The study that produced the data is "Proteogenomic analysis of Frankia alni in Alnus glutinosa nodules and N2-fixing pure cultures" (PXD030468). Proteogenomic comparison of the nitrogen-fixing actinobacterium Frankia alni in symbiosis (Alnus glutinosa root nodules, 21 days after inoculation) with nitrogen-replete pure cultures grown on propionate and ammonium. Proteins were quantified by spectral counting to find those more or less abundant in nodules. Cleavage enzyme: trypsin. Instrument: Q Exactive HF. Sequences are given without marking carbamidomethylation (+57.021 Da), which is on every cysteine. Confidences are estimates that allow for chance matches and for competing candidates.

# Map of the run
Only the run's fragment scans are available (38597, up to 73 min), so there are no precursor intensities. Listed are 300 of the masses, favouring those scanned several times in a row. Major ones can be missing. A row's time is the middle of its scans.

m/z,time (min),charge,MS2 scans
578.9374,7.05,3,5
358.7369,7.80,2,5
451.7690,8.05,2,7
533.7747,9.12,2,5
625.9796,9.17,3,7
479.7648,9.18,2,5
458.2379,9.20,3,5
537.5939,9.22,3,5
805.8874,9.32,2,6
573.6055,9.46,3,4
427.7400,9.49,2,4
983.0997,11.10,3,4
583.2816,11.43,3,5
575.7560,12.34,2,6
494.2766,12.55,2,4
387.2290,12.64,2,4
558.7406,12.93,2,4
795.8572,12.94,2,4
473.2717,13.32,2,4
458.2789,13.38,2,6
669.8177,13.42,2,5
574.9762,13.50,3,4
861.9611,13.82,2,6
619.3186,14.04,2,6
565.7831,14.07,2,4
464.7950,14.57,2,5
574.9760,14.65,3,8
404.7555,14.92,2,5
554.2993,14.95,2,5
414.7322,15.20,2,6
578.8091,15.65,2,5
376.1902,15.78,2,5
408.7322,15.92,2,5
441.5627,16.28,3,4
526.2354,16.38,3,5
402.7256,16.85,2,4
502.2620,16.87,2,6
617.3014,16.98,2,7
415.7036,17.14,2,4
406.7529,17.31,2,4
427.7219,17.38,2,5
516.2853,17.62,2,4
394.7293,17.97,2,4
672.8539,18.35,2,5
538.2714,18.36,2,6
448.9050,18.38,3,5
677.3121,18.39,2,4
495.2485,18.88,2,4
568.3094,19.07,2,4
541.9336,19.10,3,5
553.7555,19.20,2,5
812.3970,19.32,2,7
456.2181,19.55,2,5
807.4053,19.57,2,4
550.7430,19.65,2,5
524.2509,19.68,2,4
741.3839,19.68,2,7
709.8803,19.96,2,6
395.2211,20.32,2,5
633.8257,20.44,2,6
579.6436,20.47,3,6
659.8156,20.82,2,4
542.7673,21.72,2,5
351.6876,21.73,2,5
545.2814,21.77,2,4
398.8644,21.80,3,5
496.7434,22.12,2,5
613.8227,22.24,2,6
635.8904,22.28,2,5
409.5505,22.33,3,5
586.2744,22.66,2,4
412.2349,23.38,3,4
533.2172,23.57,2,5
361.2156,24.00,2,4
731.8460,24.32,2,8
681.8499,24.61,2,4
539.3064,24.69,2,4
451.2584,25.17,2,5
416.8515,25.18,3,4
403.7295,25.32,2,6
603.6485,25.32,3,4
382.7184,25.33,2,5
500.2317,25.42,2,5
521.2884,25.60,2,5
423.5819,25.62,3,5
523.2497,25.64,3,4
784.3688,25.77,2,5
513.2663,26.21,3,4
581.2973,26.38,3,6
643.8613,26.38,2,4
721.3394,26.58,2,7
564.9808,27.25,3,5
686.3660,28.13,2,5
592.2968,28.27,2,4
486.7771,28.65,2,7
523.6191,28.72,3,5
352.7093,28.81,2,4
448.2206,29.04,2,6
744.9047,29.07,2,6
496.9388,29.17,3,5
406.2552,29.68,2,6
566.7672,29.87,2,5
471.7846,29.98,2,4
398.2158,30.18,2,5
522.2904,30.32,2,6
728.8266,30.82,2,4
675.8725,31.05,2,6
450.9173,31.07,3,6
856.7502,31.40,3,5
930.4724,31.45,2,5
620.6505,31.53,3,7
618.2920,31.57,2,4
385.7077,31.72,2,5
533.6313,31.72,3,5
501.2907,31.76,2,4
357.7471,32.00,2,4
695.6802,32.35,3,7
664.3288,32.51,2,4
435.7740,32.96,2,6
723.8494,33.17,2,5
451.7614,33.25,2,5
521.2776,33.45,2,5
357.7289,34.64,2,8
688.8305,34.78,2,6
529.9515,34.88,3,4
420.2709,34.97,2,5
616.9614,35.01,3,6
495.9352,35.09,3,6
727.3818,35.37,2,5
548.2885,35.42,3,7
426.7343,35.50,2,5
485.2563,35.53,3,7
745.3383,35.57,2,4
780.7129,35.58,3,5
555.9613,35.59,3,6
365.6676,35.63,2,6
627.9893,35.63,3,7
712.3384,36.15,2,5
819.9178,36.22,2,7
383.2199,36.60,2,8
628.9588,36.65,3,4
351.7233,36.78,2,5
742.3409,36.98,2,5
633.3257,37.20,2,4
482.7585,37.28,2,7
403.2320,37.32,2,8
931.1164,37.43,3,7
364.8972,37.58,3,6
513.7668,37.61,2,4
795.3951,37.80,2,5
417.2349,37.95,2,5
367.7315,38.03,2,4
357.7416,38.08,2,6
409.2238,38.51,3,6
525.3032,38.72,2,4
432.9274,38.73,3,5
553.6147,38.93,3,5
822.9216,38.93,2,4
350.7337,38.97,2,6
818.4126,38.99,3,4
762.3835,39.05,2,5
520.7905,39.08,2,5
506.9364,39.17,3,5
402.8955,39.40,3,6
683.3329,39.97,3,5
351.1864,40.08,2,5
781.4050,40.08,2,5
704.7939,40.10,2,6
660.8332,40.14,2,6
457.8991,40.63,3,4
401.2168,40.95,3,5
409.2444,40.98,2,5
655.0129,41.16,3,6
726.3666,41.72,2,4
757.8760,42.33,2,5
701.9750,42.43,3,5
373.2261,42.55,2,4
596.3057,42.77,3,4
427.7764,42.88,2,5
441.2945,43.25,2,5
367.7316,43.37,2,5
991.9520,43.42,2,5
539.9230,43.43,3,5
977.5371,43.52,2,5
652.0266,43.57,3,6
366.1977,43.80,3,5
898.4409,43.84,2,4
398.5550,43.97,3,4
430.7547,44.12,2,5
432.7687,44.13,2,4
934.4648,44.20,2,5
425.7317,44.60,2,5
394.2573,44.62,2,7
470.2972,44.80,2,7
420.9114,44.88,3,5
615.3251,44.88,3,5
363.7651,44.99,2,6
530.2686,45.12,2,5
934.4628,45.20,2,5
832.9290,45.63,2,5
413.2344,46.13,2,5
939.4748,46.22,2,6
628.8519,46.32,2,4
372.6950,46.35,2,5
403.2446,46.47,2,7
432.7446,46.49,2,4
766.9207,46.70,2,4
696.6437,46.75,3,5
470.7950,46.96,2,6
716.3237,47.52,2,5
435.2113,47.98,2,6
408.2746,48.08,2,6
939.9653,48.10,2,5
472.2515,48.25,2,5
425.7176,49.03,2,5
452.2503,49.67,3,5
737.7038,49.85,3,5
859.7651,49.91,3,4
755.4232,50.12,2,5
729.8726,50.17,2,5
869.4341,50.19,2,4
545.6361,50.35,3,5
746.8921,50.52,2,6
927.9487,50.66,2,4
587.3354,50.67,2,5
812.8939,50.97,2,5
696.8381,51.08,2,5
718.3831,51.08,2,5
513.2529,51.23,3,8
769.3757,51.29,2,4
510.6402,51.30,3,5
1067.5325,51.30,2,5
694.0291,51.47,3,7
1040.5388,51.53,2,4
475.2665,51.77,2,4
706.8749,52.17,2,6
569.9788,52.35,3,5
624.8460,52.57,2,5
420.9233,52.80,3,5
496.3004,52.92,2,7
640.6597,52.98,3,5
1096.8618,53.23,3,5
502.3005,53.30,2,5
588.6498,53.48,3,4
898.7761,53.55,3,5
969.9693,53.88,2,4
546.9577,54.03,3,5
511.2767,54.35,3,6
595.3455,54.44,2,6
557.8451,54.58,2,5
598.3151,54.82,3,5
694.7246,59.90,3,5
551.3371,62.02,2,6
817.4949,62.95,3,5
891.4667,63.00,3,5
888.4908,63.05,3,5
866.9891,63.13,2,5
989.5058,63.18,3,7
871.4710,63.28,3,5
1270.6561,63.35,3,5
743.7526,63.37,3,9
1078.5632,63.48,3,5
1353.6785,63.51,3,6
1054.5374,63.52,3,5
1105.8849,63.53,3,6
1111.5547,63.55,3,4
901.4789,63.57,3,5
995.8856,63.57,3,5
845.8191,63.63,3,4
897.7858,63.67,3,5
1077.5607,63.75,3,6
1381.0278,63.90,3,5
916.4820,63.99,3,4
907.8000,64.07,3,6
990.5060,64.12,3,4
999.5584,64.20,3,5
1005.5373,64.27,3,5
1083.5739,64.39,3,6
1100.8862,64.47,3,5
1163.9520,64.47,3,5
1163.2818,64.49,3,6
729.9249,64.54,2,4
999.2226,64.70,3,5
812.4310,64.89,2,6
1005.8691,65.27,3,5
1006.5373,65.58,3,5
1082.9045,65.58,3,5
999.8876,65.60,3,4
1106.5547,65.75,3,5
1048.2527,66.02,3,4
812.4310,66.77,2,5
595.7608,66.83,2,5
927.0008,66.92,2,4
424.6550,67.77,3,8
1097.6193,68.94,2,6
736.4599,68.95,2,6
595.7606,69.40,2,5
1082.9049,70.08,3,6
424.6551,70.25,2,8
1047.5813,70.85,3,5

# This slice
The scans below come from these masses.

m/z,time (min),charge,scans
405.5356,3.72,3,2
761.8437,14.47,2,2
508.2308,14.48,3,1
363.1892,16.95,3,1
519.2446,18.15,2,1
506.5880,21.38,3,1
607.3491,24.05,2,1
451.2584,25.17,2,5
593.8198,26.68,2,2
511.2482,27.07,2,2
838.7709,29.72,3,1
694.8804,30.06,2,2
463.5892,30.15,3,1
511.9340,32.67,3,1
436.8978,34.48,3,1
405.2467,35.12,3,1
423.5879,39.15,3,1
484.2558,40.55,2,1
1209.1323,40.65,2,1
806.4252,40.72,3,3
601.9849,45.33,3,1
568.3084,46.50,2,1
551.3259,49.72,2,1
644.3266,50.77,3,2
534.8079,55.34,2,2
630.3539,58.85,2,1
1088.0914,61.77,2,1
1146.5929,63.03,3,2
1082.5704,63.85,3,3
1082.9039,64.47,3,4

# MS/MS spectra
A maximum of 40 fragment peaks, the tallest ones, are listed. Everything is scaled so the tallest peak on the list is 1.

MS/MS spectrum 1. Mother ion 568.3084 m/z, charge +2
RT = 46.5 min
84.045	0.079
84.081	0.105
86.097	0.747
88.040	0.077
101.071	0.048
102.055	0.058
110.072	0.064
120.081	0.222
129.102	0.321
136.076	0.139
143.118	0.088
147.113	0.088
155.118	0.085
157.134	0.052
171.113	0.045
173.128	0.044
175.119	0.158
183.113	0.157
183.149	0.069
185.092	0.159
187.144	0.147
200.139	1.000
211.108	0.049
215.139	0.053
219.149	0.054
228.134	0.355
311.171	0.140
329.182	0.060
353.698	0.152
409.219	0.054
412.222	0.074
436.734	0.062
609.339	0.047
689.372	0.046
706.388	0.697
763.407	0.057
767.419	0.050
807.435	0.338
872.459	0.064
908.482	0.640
First choice: NITTPSIFSR (45%) / NLTTPSIFSR (45%)
Peak annotations for the leading candidate:
a2: 200.139
immonium L/I: 86.097
y6: 706.388
y8: 908.482
b2: 228.134
y7: 807.435
immonium F: 120.081
int(PS): 185.092
y1: 175.119
y6 2+: 353.698
int(IT-CO): 187.144
b3-H2O: 311.171
b4-H2O: 412.222
b3: 329.182
y3: 409.219
int(IT): 215.139
b2-NH3: 211.108
y5: 609.339

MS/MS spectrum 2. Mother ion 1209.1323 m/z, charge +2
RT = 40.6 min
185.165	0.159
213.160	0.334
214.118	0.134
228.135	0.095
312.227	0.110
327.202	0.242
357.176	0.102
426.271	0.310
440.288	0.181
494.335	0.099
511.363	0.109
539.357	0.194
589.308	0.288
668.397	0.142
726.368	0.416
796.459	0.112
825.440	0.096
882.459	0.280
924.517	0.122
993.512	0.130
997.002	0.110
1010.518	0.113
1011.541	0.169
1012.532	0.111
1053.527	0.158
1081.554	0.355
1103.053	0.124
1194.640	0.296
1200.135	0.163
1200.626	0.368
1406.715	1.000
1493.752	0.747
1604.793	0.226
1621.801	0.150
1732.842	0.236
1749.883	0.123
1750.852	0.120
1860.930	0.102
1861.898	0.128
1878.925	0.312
First choice: VLVNIEQQSPDIAQGVHGHFTK (99%)
Peak annotations:
y13: 1406.715
y14: 1493.752
y6: 726.368
parent-NH3 2+: 1200.626
y10: 1081.554
b2: 213.160
y17: 1878.925
b4: 426.271
y11: 1194.640
y5: 589.308
y8: 882.459
int(LVN): 327.202
y16-NH3: 1732.842
y15-NH3: 1604.793
b5: 539.357
int(LVNI): 440.288
b9: 1011.541
parent-H2O 2+: 1200.135
a2: 185.165
y19 2+: 1053.527
y15: 1621.801
b6: 668.397
int(VN): 214.118
y17-NH3: 1861.898
y20 2+: 1103.053
y16: 1749.883
b8: 924.517
y9: 1010.518
b7: 796.459
b3: 312.227
a5: 511.363
int(NIE): 357.176
y17-H2O: 1860.930
y7: 825.440
int(NI): 228.135

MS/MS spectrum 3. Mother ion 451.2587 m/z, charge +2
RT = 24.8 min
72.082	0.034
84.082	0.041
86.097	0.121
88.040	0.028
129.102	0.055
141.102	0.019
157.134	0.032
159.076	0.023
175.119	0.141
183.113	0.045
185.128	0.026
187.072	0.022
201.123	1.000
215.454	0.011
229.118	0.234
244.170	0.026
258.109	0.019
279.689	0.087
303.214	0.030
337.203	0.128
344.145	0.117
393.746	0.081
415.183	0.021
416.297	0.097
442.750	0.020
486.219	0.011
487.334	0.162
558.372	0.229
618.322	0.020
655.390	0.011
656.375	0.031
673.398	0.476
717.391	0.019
First choice: VEDAAKIR (98%)
Peak annotations:
a2: 201.123
y6: 673.398
b2: 229.118
y5: 558.372
y4: 487.334
y1: 175.119
y6 2+: 337.203
immonium L/I: 86.097
b3: 344.145
y3: 416.297
y5 2+: 279.689
immonium K-NH3: 84.082
immonium V: 72.082
y6-NH3: 656.375
immonium D: 88.040
y4 2+: 244.170
int(DA-CO): 159.076
int(DA): 187.072
b4: 415.183
parent-NH3 2+: 442.750
int(DAA): 258.109
b5: 486.219
y6-H2O: 655.390

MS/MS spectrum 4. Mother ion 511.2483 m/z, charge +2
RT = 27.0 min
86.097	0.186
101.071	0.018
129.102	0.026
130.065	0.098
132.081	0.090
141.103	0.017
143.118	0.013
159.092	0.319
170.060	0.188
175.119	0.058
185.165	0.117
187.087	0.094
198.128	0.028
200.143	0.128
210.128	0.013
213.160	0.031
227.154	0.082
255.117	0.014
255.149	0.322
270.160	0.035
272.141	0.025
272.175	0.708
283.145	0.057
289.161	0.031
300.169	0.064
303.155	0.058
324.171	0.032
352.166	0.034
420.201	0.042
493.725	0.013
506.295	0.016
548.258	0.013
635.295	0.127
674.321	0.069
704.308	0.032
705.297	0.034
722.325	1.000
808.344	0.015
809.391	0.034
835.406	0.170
First choice: WISSQMNR (99%)
Peak annotations:
y6: 722.325
a2: 272.175
immonium W: 159.092
immonium L/I: 86.097
y7: 835.406
y5: 635.295
b2: 300.169
y1: 175.119
y3: 420.201
y6-NH3: 705.297
y6-H2O: 704.308
y2: 289.161
immonium Q: 101.071
y4: 548.258

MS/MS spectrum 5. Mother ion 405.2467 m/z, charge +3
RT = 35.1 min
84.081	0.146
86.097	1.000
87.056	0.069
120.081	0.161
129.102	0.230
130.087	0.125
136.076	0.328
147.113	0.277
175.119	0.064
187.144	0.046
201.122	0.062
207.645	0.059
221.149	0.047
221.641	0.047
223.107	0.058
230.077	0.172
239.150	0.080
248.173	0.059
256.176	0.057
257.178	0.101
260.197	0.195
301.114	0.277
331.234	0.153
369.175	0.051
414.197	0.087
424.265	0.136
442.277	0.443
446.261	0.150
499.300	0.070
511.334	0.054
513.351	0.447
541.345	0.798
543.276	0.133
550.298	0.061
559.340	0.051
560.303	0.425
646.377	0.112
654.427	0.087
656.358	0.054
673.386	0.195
First choice: VRVSVLNDALK (99%)
Peak annotations:
immonium L/I: 86.097
b5: 541.345
a5: 513.351
b4: 442.277
y5: 560.303
y1: 147.113
int(NDA): 301.114
y1-H2O: 129.102
y6: 673.386
y2: 260.197
int(ND): 230.077
b2-NH3 2+: 120.081
y3: 331.234
y4: 446.261
immonium K-NH3: 84.081
b4-H2O: 424.265
y5-NH3: 543.276
y1-NH3: 130.087
b6: 654.427
int(LNDA): 414.197
b2-NH3: 239.150
immonium N: 87.056
b2: 256.176
y6-NH3: 656.358
b4 2+: 221.641

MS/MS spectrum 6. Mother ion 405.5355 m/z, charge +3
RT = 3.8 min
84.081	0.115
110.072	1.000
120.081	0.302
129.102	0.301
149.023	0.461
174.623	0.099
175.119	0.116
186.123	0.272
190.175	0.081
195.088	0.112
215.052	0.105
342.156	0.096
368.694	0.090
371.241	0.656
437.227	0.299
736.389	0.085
First choice: FGHHGGNHPVR (90%)
Peak annotations:
immonium H: 110.072
y3: 371.241
immonium F: 120.081
y8 2+: 437.227
y3 2+: 186.123
y1: 175.119
int(GH): 195.088
b3: 342.156
y7 2+: 368.694
y7: 736.389

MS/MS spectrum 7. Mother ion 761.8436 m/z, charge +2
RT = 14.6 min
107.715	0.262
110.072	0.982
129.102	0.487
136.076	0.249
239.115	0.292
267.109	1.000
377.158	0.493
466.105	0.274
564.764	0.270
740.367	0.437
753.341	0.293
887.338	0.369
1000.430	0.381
First choice: HEQKLDCGGGYMK (90%)
Peak annotations:
b2: 267.109
immonium H: 110.072
b3-H2O: 377.158
y1-H2O: 129.102
y9: 1000.430
y8: 887.338
parent-NH3 2+: 753.341
a2: 239.115
y10 2+: 564.764
immonium Y: 136.076

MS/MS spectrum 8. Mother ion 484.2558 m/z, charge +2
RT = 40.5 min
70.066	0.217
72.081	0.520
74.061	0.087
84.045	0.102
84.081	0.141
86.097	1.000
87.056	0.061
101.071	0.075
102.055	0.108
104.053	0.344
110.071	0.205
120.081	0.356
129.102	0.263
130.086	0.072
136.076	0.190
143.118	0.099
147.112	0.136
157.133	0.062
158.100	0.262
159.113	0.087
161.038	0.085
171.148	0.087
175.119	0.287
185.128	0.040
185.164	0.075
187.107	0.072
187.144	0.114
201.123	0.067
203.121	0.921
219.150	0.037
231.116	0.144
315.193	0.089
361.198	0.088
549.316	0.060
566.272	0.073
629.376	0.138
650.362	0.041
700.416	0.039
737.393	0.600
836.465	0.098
First choice: MVSTNLFR (85%) / something else (15%)
Peak annotations:
immonium L/I: 86.097
a2: 203.121
y6: 737.393
immonium V: 72.081
immonium F: 120.081
immonium M: 104.053
y1: 175.119
b2: 231.116
y7: 836.465
immonium T: 74.061
int(VS-CO): 159.113
int(VS): 187.107
immonium N: 87.056
y4: 549.316
y5: 650.362

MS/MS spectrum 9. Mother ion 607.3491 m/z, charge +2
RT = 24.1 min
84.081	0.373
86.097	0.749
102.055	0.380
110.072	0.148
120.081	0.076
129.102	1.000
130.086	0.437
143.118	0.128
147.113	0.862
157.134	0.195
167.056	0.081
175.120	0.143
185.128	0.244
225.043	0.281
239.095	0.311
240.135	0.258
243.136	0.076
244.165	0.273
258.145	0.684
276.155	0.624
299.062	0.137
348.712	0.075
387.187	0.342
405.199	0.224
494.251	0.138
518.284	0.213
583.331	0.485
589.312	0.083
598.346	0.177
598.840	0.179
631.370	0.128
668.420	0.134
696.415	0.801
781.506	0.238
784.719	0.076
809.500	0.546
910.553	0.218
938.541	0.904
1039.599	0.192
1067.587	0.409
First choice: RQNAILLEEK (99%)
Peak annotations:
y1-H2O: 129.102
b8: 938.541
y1: 147.113
b6: 696.415
immonium L/I: 86.097
y2-H2O: 258.145
y2: 276.155
b7: 809.500
b5: 583.331
y1-NH3: 130.086
b9: 1067.587
immonium E: 102.055
immonium K-NH3: 84.081
y3-H2O: 387.187
int(AI): 185.128
a7: 781.506
y3: 405.199
a8: 910.553
y4: 518.284
int(AI-CO): 157.134
parent-NH3 2+: 598.840
parent-H2O 2+: 598.346
a6: 668.420
y5: 631.370
int(LE): 243.136
b6 2+: 348.712

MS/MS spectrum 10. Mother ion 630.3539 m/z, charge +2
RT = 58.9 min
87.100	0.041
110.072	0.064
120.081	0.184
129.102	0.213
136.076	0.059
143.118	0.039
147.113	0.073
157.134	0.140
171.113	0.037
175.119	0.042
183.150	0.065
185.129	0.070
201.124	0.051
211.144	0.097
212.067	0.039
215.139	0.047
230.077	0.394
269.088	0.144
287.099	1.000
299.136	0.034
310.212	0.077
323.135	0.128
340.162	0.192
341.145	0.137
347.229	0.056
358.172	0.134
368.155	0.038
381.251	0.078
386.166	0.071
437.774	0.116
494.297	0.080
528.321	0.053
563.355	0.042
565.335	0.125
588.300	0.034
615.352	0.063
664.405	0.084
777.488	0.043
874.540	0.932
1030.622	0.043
First choice: DNGVPLVAFSLK (99%)
Peak annotations:
b3: 287.099
y8: 874.540
b2: 230.077
y1-H2O: 129.102
immonium F: 120.081
b3-H2O: 269.088
a4: 358.172
y5: 565.335
y8 2+: 437.774
int(PL): 211.144
y6: 664.405
y4: 494.297
int(PLVA): 381.251
int(VPL): 310.212
y1: 147.113
b4: 386.166
int(PL-CO): 183.150
int(PLVAFS): 615.352
y3: 347.229
int(PLVAF): 528.321
int(SL): 201.124
y7: 777.488
y10: 1030.622
b2-H2O: 212.067
int(VA-CO): 143.118
b4-H2O: 368.155
int(VA): 171.113

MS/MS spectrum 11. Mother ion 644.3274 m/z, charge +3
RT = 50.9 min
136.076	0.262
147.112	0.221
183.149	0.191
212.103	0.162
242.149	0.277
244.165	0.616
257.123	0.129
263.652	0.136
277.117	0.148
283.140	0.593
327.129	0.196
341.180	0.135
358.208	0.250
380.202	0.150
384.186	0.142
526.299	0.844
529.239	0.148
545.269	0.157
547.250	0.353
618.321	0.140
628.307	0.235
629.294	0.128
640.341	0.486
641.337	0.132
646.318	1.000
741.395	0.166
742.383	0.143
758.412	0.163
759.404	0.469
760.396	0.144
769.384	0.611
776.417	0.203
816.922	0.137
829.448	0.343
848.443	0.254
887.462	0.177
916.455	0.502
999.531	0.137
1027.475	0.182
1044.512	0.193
First choice: none found

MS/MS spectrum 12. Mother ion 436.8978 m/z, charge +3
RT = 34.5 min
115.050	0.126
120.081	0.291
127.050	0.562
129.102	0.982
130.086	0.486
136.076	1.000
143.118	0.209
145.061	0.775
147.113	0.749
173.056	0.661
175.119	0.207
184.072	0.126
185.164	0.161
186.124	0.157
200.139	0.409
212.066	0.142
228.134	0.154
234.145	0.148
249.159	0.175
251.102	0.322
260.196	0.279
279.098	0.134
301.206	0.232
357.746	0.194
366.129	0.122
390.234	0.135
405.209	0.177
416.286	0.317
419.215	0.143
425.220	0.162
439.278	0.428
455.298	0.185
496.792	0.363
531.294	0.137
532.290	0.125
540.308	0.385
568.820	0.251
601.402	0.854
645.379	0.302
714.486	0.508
First choice: DGGSDYLGKGVLK (99%)
Peak annotations:
immonium Y: 136.076
y1-H2O: 129.102
y6: 601.402
a2: 145.061
y1: 147.113
b2: 173.056
y7: 714.486
y1-NH3: 130.086
y8 2+: 439.278
y10 2+: 540.308
y9 2+: 496.792
int(DY-CO): 251.102
y4: 416.286
y2: 260.196
y11 2+: 568.820
y6 2+: 301.206
y7 2+: 357.746
int(GK): 186.124
b3-H2O: 212.066
int(DY): 279.098
int(GG): 115.050
int(SDY): 366.129

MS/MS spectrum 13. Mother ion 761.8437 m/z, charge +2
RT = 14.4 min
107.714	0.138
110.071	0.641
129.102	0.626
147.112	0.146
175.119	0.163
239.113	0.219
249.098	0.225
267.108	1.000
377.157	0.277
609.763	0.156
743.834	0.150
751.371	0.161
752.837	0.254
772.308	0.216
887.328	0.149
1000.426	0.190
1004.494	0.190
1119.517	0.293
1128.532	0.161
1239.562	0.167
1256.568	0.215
The same precursor as scan 7 and at about the same time. Shared peaks include scan 7's b2, y8 and y9.
First choice: HEQKLDCGGGYMK (98%)
Peak annotations:
b2: 267.108
immonium H: 110.071
y1-H2O: 129.102
b3-H2O: 377.157
parent-H2O 2+: 752.837
b2-H2O: 249.098
a2: 239.113
y7: 772.308
y11: 1256.568
y9: 1000.426
y11-NH3: 1239.562
b6: 751.371
y8: 887.328
y1: 147.112

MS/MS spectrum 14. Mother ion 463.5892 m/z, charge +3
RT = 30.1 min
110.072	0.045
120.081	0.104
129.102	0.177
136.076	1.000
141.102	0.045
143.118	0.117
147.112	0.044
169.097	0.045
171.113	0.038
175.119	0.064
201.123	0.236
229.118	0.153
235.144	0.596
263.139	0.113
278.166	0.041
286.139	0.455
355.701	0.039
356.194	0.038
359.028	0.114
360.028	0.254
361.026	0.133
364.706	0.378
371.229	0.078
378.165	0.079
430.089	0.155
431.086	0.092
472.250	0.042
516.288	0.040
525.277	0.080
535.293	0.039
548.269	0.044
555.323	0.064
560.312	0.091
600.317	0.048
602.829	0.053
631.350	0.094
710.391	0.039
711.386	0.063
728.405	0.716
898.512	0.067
First choice: YVDIGIPANNKGK (99%)
Peak annotations:
immonium Y: 136.076
y7: 728.405
a2: 235.144
int(DIG): 286.139
y7 2+: 364.706
int(DI-CO): 201.123
y1-H2O: 129.102
int(DI): 229.118
int(IG-CO): 143.118
b2: 263.139
y6: 631.350
y5: 560.312
int(PANNK): 525.277
b3: 378.165
y9: 898.512
y7-NH3: 711.386
int(PA): 169.097
int(PA-CO): 141.102
b5: 548.269
y1: 147.112
y7-NH3 2+: 356.194
int(IG): 171.113

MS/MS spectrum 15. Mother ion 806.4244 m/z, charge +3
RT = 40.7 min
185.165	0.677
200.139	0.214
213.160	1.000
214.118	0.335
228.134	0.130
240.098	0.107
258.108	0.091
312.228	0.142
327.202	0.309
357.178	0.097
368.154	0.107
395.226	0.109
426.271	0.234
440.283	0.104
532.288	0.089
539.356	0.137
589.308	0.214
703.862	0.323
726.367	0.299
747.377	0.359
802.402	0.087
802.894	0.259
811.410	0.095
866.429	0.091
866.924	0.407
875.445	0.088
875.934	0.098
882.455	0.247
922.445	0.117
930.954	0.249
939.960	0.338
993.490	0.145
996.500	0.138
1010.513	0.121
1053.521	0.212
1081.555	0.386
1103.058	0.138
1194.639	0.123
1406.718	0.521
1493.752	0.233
The same neutral mass as scan 2, in a different charge state and at about the same time. Recurring here: scan 2's y8, y9, y10, y11, y13, y14, y19 2+ and y20 2+.
First choice: VLVNIEQQSPDIAQGVHGHFTK (99%)
Peak annotations:
b2: 213.160
a2: 185.165
y13: 1406.718
y16-NH3 2+: 866.924
y10: 1081.555
y14 2+: 747.377
y17 2+: 939.960
int(VN): 214.118
y13 2+: 703.862
int(LVN): 327.202
y6: 726.367
y15-NH3 2+: 802.894
y17-H2O 2+: 930.954
y8: 882.455
b4: 426.271
y14: 1493.752
y5: 589.308
int(NI-CO): 200.139
y19 2+: 1053.521
y9-NH3: 993.490
b3: 312.228
y18 2+: 996.500
y20 2+: 1103.058
b5: 539.356
int(NI): 228.134
y11: 1194.639
y9: 1010.513
y3: 395.226
int(EQ-H2O): 240.098
int(LVNI): 440.283
int(NIE): 357.178
y15 2+: 811.410
y16-H2O 2+: 866.429
int(EQ): 258.108
y4: 532.288
y16 2+: 875.445
y15-H2O 2+: 802.402

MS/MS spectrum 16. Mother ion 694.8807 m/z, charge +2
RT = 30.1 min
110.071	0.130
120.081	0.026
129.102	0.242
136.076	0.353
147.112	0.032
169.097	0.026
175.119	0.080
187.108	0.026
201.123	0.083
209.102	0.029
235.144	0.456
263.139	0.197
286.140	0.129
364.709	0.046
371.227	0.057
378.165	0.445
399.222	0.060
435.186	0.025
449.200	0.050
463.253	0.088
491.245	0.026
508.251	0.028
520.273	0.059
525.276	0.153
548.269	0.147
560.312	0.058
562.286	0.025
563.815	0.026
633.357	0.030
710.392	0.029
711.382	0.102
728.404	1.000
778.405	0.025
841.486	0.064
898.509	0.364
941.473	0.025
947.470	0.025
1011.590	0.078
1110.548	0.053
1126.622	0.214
Same neutral mass as scan 14, at another charge and at about the same time. Shared peaks include that scan's b2, b3, b5, y1, y5, y7, y7 2+ and y9.
First choice: YVDIGIPANNKGK (99%)
Peak annotations:
y7: 728.404
a2: 235.144
b3: 378.165
y9: 898.509
immonium Y: 136.076
y1-H2O: 129.102
y11: 1126.622
b2: 263.139
int(PANNK): 525.276
b5: 548.269
int(DIG): 286.140
y7-NH3: 711.382
a4: 463.253
y10: 1011.590
y8: 841.486
int(DIGI): 399.222
a5: 520.273
y5: 560.312
y7 2+: 364.709
y1: 147.112
y11 2+: 563.815
y2-NH3: 187.108
b4: 491.245
int(PA): 169.097

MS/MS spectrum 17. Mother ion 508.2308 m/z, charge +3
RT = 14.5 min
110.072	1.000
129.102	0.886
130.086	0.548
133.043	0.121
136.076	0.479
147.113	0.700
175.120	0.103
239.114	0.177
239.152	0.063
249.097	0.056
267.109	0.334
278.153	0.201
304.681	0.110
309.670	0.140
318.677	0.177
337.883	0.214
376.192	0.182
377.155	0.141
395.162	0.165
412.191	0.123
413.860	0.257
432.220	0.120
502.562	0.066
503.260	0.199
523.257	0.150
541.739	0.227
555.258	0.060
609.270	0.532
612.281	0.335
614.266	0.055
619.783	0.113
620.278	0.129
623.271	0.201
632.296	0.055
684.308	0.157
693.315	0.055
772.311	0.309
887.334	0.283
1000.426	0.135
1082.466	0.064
Same neutral mass as scan 7, at another charge and at about the same time. The peaks in common include that scan's b2, y8 and y9.
First choice: HEQKLDCGGGYMK (99%)
Peak annotations:
immonium H: 110.072
y1-H2O: 129.102
y1: 147.113
y1-NH3: 130.086
immonium Y: 136.076
y6: 612.281
b2: 267.109
y7: 772.311
y8: 887.334
b10 2+: 541.739
y2: 278.153
b11 2+: 623.271
b6 2+: 376.192
a2: 239.114
b5 2+: 318.677
b3: 395.162
y12-H2O 2+: 684.308
b4: 523.257
b3-H2O: 377.155
b5-H2O 2+: 309.670
y9: 1000.426
y11-NH3 2+: 620.278
immonium C(cam): 133.043
y11-H2O 2+: 619.783
parent-NH3 3+: 502.562
b10: 1082.466
y5: 555.258
b2-H2O: 249.097
y12 2+: 693.315
b11-H2O 2+: 614.266

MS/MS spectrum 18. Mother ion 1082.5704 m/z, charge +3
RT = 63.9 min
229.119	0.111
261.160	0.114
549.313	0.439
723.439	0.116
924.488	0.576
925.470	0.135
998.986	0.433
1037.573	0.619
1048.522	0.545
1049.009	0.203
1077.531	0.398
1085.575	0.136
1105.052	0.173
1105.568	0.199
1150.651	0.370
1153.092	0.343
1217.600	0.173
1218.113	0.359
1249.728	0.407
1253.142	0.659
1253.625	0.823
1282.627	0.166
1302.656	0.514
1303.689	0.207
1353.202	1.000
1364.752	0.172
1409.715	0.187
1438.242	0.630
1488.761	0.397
First choice: VGLTGLTVAEHFRDAEGQDVLLFIDNIFR (99%)
Peak annotations:
y23 2+: 1353.202
y21 2+: 1253.142
y25 2+: 1438.242
y8: 1037.573
y7: 924.488
b20 2+: 1048.522
y22 2+: 1302.656
y4: 549.313
b19 2+: 998.986
y10: 1249.728
y26 2+: 1488.761
y9: 1150.651
y19 2+: 1153.092
y24 2+: 1409.715
b21 2+: 1105.052
y20 2+: 1217.600
y11: 1364.752
b8-H2O: 723.439
int(LF): 261.160
int(ID): 229.119

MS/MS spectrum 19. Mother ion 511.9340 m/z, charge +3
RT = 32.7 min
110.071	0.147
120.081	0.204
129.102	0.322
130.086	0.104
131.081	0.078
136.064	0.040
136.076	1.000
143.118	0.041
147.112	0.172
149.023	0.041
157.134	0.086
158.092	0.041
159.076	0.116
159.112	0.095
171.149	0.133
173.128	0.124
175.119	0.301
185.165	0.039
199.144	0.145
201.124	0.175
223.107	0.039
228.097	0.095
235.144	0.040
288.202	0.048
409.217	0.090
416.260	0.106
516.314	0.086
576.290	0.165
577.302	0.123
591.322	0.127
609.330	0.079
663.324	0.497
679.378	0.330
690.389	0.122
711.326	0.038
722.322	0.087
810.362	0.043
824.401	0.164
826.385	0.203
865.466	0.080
First choice: ISHALSVYSCQIR (50%) / ISHALSVYSCQLR (50%)
Peak annotations for the leading candidate:
immonium Y: 136.076
y5: 663.324
y1: 175.119
y6: 826.385
b2: 201.124
y4: 576.290
immonium H: 110.071
b6-H2O: 591.322
a2: 173.128
b7-H2O: 690.389
y3: 416.260
b4: 409.217
b6: 609.330
y2: 288.202
y1-NH3: 158.092

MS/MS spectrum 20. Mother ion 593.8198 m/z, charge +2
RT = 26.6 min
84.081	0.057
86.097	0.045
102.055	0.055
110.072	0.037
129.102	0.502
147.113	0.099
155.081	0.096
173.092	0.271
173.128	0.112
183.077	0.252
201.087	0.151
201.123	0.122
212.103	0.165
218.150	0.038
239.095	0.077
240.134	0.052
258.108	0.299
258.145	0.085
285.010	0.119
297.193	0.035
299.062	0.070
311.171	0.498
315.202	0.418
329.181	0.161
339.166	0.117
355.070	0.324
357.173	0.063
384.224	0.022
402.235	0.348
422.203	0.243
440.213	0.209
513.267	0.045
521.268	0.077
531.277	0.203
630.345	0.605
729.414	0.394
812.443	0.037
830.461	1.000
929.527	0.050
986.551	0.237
First choice: EAGVTVVESPAK (99%)
Peak annotations:
y8: 830.461
y6: 630.345
y1-H2O: 129.102
y3: 315.202
y7: 729.414
y4: 402.235
b3: 258.108
a2: 173.092
b2-H2O: 183.077
y10: 986.551
b5-H2O: 440.213
y5: 531.277
a4: 329.181
b2: 201.087
y2-NH3: 201.123
b4-H2O: 339.166
y1: 147.113
int(GVT): 258.145
b4: 357.173
immonium K-NH3: 84.081
a1: 102.055
int(GVT-H2O): 240.134
y9: 929.527
y5-H2O: 513.267
y2: 218.150
y3-H2O: 297.193
y4-H2O: 384.224

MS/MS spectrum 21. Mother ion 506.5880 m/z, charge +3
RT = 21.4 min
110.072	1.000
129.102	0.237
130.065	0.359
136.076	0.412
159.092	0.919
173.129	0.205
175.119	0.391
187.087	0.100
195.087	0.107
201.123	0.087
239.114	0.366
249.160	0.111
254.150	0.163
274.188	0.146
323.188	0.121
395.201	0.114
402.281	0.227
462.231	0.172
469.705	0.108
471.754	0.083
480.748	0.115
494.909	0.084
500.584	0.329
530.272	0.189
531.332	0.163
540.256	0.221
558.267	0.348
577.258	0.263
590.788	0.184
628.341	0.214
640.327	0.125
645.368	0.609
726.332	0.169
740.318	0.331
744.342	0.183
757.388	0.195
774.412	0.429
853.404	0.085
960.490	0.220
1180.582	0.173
First choice: HSLGYWENEKVR (99%)
Peak annotations:
immonium H: 110.072
immonium W: 159.092
y5: 645.368
y6: 774.412
immonium Y: 136.076
y1: 175.119
b5: 558.267
parent-H2O 3+: 500.584
y3: 402.281
b5-H2O: 540.256
y7: 960.490
y5-NH3: 628.341
int(SL-CO): 173.129
y6-NH3: 757.388
a5: 530.272
y9 2+: 590.788
b6: 744.342
y9: 1180.582
b6-H2O: 726.332
y4: 531.332
y2: 274.188
y5 2+: 323.188
y7 2+: 480.748
b4: 395.201
int(SL): 201.123

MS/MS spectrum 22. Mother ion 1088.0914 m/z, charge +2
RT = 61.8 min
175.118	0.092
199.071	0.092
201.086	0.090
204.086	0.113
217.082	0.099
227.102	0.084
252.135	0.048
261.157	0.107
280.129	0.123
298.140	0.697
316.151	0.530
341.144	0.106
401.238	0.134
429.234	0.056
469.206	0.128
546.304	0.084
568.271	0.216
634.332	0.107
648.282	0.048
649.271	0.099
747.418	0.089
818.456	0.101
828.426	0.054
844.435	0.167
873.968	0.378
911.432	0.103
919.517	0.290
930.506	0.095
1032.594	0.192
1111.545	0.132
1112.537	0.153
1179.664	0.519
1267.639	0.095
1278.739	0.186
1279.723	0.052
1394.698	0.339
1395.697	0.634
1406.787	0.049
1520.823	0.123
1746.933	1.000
First choice: no reliable match

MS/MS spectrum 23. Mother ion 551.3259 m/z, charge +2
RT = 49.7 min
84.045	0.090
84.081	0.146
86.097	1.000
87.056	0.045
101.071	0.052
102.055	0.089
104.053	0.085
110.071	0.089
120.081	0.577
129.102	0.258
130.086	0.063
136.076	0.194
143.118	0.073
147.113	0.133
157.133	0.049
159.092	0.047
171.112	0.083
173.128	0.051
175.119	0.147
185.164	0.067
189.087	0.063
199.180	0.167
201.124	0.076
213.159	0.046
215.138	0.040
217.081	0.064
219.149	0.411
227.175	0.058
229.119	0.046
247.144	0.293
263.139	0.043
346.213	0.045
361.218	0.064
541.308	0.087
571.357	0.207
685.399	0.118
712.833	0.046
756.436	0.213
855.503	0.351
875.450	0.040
First choice: FVVANPLSVR (85%) / something else (15%)
Peak annotations:
immonium L/I: 86.097
immonium F: 120.081
a2: 219.149
y8: 855.503
b2: 247.144
y7: 756.436
y5: 571.357
y1: 175.119
y6: 685.399
int(VA): 171.112
int(LS): 201.124
int(VA-CO): 143.118
y3: 361.218
int(LS-CO): 173.128
b3: 346.213
immonium N: 87.056

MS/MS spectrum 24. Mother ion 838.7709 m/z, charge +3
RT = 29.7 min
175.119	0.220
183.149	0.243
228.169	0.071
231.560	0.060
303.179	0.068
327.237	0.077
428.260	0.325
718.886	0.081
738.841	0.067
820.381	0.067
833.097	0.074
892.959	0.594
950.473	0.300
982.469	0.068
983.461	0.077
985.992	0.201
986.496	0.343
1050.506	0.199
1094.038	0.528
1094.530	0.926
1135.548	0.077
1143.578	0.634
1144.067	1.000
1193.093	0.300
First choice: KVVSEADGYQPHLIAPEQGYRR picked at isotope +1 (90%)
Peak annotations:
y19 2+ iso1: 1094.530
y15 2+: 892.959
y19 2+: 1094.038
y17 2+ iso1: 986.496
y16 2+: 950.473
y21 2+: 1193.093
y1: 175.119
y17 2+: 985.992
y18 2+: 1050.506
y12 2+: 718.886
b3: 327.237
b2: 228.169

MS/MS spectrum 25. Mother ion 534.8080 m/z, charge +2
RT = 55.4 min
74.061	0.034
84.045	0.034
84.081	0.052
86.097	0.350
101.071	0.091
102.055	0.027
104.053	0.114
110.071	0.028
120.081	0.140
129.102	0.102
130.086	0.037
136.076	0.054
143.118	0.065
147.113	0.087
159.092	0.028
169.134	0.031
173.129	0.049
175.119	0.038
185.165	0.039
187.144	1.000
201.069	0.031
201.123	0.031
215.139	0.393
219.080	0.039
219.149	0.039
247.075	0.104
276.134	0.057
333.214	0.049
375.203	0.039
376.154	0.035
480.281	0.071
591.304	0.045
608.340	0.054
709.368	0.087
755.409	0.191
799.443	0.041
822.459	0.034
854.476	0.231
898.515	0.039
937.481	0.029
First choice: TLVFQFSVK (99%)
Peak annotations:
a2: 187.144
b2: 215.139
immonium L/I: 86.097
y7: 854.476
y6: 755.409
immonium F: 120.081
y1-H2O: 129.102
immonium Q: 101.071
y1: 147.113
y4: 480.281
int(FQ): 276.134
y5: 608.340
immonium K-NH3: 84.081
y3: 333.214
int(VFQ): 375.203
y1-NH3: 130.086
a1: 74.061
immonium Q-NH3: 84.045

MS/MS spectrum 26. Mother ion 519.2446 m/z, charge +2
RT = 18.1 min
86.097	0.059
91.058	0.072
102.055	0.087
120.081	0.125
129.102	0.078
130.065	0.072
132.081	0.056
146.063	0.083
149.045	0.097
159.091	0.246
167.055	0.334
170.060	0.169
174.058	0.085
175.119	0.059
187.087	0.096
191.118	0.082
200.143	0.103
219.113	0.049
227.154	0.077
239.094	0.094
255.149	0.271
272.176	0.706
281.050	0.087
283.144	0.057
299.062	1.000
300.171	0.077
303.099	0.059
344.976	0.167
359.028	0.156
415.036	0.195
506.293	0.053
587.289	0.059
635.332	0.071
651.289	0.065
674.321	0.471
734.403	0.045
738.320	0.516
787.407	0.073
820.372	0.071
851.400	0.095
Compared with scan 4, the neutral mass is about 15.99 Da heavier. The peaks in common include scan 4's b2 and y1. Shifted by that mass: that scan's y5 to 651.289, y6 to 738.320, y7 to 851.400.
First choice: WISSQM(ox)NR (99%)
Peak annotations:
a2: 272.176
y6: 738.320
y6-CH4SO: 674.321
immonium W: 159.091
y7: 851.400
b2: 300.171
y7-CH4SO: 787.407
y5: 651.289
y1: 175.119
immonium L/I: 86.097
y5-CH4SO: 587.289

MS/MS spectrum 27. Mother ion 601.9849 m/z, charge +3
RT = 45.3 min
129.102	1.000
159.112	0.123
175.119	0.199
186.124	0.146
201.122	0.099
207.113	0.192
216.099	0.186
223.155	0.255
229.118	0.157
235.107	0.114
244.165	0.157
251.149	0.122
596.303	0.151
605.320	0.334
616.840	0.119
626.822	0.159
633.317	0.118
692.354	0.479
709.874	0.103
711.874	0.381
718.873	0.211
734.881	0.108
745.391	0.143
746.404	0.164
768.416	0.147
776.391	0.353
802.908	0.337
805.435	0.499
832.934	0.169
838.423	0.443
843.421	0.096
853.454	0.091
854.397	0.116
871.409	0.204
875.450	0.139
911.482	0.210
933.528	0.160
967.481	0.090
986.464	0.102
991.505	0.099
First choice: KADAGEEGLKLSPWFR (99%)
Peak annotations:
y6: 805.435
y5: 692.354
y15 2+: 838.423
y14 2+: 802.908
y4: 605.320
b9: 871.409
y1: 175.119
y7: 933.528
parent-NH3 3+: 596.303
y13 2+: 745.391
y10 2+: 616.840
b9-NH3: 854.397
y12 2+: 709.874
a9: 843.421

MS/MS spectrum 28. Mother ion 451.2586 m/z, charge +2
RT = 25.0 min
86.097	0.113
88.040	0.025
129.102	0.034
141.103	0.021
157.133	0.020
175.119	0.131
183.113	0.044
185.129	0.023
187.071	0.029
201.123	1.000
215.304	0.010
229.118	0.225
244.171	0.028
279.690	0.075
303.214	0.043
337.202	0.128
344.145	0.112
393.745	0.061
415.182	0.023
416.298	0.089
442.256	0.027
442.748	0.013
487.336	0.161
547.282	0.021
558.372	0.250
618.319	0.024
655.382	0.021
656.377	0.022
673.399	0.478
Same precursor as scan 3 and at about the same time. Shared peaks include that scan's y1, y3, y4, y4 2+, y5, y5 2+, y6 and y6 2+.
First choice: VEDAAKIR (95%)
Peak annotations:
a2: 201.123
y6: 673.399
y5: 558.372
b2: 229.118
y4: 487.336
y1: 175.119
y6 2+: 337.202
immonium L/I: 86.097
b3: 344.145
y3: 416.298
y5 2+: 279.690
int(DA): 187.071
y4 2+: 244.171
parent-H2O 2+: 442.256
immonium D: 88.040
b4: 415.182
y6-NH3: 656.377
parent-NH3 2+: 442.748

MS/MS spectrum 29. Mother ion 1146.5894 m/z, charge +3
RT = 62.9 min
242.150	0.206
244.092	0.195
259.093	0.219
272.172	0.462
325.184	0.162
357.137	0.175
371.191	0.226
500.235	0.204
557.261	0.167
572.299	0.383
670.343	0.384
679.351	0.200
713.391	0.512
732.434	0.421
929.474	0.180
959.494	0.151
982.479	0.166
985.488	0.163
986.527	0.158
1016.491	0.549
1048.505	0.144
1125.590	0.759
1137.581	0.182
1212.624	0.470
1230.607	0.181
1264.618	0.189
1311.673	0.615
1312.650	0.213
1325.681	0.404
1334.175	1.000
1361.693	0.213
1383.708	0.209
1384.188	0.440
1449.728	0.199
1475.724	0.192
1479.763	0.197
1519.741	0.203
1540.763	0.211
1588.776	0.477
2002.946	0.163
First choice: unidentified

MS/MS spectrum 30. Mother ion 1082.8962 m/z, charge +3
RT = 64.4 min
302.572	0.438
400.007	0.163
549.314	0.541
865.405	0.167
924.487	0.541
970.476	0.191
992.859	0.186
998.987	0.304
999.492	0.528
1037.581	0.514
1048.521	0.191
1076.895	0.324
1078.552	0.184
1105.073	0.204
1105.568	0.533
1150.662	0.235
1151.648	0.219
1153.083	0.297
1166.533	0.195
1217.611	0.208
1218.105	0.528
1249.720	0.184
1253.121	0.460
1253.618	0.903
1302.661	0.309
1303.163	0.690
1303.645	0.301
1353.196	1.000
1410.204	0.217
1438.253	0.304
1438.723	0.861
First choice: VGLTGLTVAEHFRDAEGQDVLLFIDNIFR picked at isotope +1 (85%) / something else (15%)
Peak annotations:
y23 2+: 1353.196
y21 2+ iso1: 1253.618
y22 2+ iso1: 1303.163
y7: 924.487
y4: 549.314
b21 2+ iso1: 1105.568
y20 2+ iso1: 1218.105
b19 2+ iso1: 999.492
y8: 1037.581
y21 2+: 1253.121
parent-NH3 3+: 1076.895
y22 2+: 1302.661
b19 2+: 998.987
y25 2+: 1438.253
y19 2+: 1153.083
y9: 1150.662
y20 2+: 1217.611
b21 2+: 1105.073
b20 2+: 1048.521
y10: 1249.720

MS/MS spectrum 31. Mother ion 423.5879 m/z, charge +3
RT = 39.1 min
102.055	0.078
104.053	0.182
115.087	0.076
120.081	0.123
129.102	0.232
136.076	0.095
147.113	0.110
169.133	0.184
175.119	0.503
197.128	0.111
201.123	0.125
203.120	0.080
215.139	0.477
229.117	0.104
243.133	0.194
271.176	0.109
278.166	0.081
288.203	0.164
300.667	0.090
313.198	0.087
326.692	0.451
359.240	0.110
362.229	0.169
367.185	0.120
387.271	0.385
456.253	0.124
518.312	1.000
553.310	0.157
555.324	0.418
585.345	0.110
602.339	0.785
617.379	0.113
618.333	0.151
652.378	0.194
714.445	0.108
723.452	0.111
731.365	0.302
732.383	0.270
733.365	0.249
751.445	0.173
First choice: VGRIEPVMVLR (99%)
Peak annotations:
y4: 518.312
y1: 175.119
int(IE-CO): 215.139
b6 2+: 326.692
b5: 555.324
y3: 387.271
a2: 129.102
int(IE): 243.133
b6: 652.378
int(PV-CO): 169.133
immonium M: 104.053
b7: 751.445
y2: 288.203
int(GRIE): 456.253
y5: 617.379
a7: 723.452
int(PV): 197.128
y10 2+: 585.345
y2-NH3: 271.176
b3: 313.198
b5 2+: 278.166
immonium E: 102.055

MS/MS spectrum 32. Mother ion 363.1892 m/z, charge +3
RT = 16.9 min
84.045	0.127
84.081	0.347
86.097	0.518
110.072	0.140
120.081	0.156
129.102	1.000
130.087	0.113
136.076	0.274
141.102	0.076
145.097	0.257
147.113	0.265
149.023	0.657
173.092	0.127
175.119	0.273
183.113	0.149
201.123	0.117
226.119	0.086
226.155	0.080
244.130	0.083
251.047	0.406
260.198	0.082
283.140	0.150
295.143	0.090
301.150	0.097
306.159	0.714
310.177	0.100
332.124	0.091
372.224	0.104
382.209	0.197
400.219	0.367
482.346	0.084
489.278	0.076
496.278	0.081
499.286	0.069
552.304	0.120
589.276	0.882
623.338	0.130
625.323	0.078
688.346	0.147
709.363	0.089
First choice: VGDKVPADMR (90%)
Peak annotations:
a2: 129.102
y5: 589.276
y2: 306.159
b4: 400.219
immonium K-NH3: 84.081
y1: 175.119
b4-H2O: 382.209
y6: 688.346
a4: 372.224
int(GDK): 301.150
y5 2+: 295.143
a3: 244.130
b5: 499.286

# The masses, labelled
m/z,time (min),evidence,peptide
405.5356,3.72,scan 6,FGHHGGNHPVR
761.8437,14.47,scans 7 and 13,HEQKLDCGGGYMK
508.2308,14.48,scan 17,HEQKLDCGGGYMK
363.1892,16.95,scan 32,VGDKVPADMR
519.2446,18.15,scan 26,WISSQM(ox)NR
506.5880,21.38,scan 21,HSLGYWENEKVR
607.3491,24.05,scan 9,RQNAILLEEK
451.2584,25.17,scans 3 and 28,VEDAAKIR
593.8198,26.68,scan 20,EAGVTVVESPAK
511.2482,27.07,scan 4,WISSQMNR
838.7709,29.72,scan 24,KVVSEADGYQPHLIAPEQGYRR picked at isotope +1
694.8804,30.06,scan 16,YVDIGIPANNKGK
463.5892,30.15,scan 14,YVDIGIPANNKGK
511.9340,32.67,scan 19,ISHALSVYSCQIR (I or L uncertain)
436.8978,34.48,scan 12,DGGSDYLGKGVLK
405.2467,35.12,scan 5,VRVSVLNDALK
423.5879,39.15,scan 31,VGRIEPVMVLR
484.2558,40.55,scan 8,MVSTNLFR
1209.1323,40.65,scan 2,VLVNIEQQSPDIAQGVHGHFTK
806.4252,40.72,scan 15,VLVNIEQQSPDIAQGVHGHFTK
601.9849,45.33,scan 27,KADAGEEGLKLSPWFR
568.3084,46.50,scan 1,NITTPSIFSR (I or L uncertain)
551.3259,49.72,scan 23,FVVANPLSVR
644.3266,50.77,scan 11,unlabelled
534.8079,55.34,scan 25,TLVFQFSVK
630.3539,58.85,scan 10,DNGVPLVAFSLK
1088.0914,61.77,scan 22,unlabelled
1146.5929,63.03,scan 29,unlabelled
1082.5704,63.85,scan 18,VGLTGLTVAEHFRDAEGQDVLLFIDNIFR
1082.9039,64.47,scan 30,VGLTGLTVAEHFRDAEGQDVLLFIDNIFR picked at isotope +1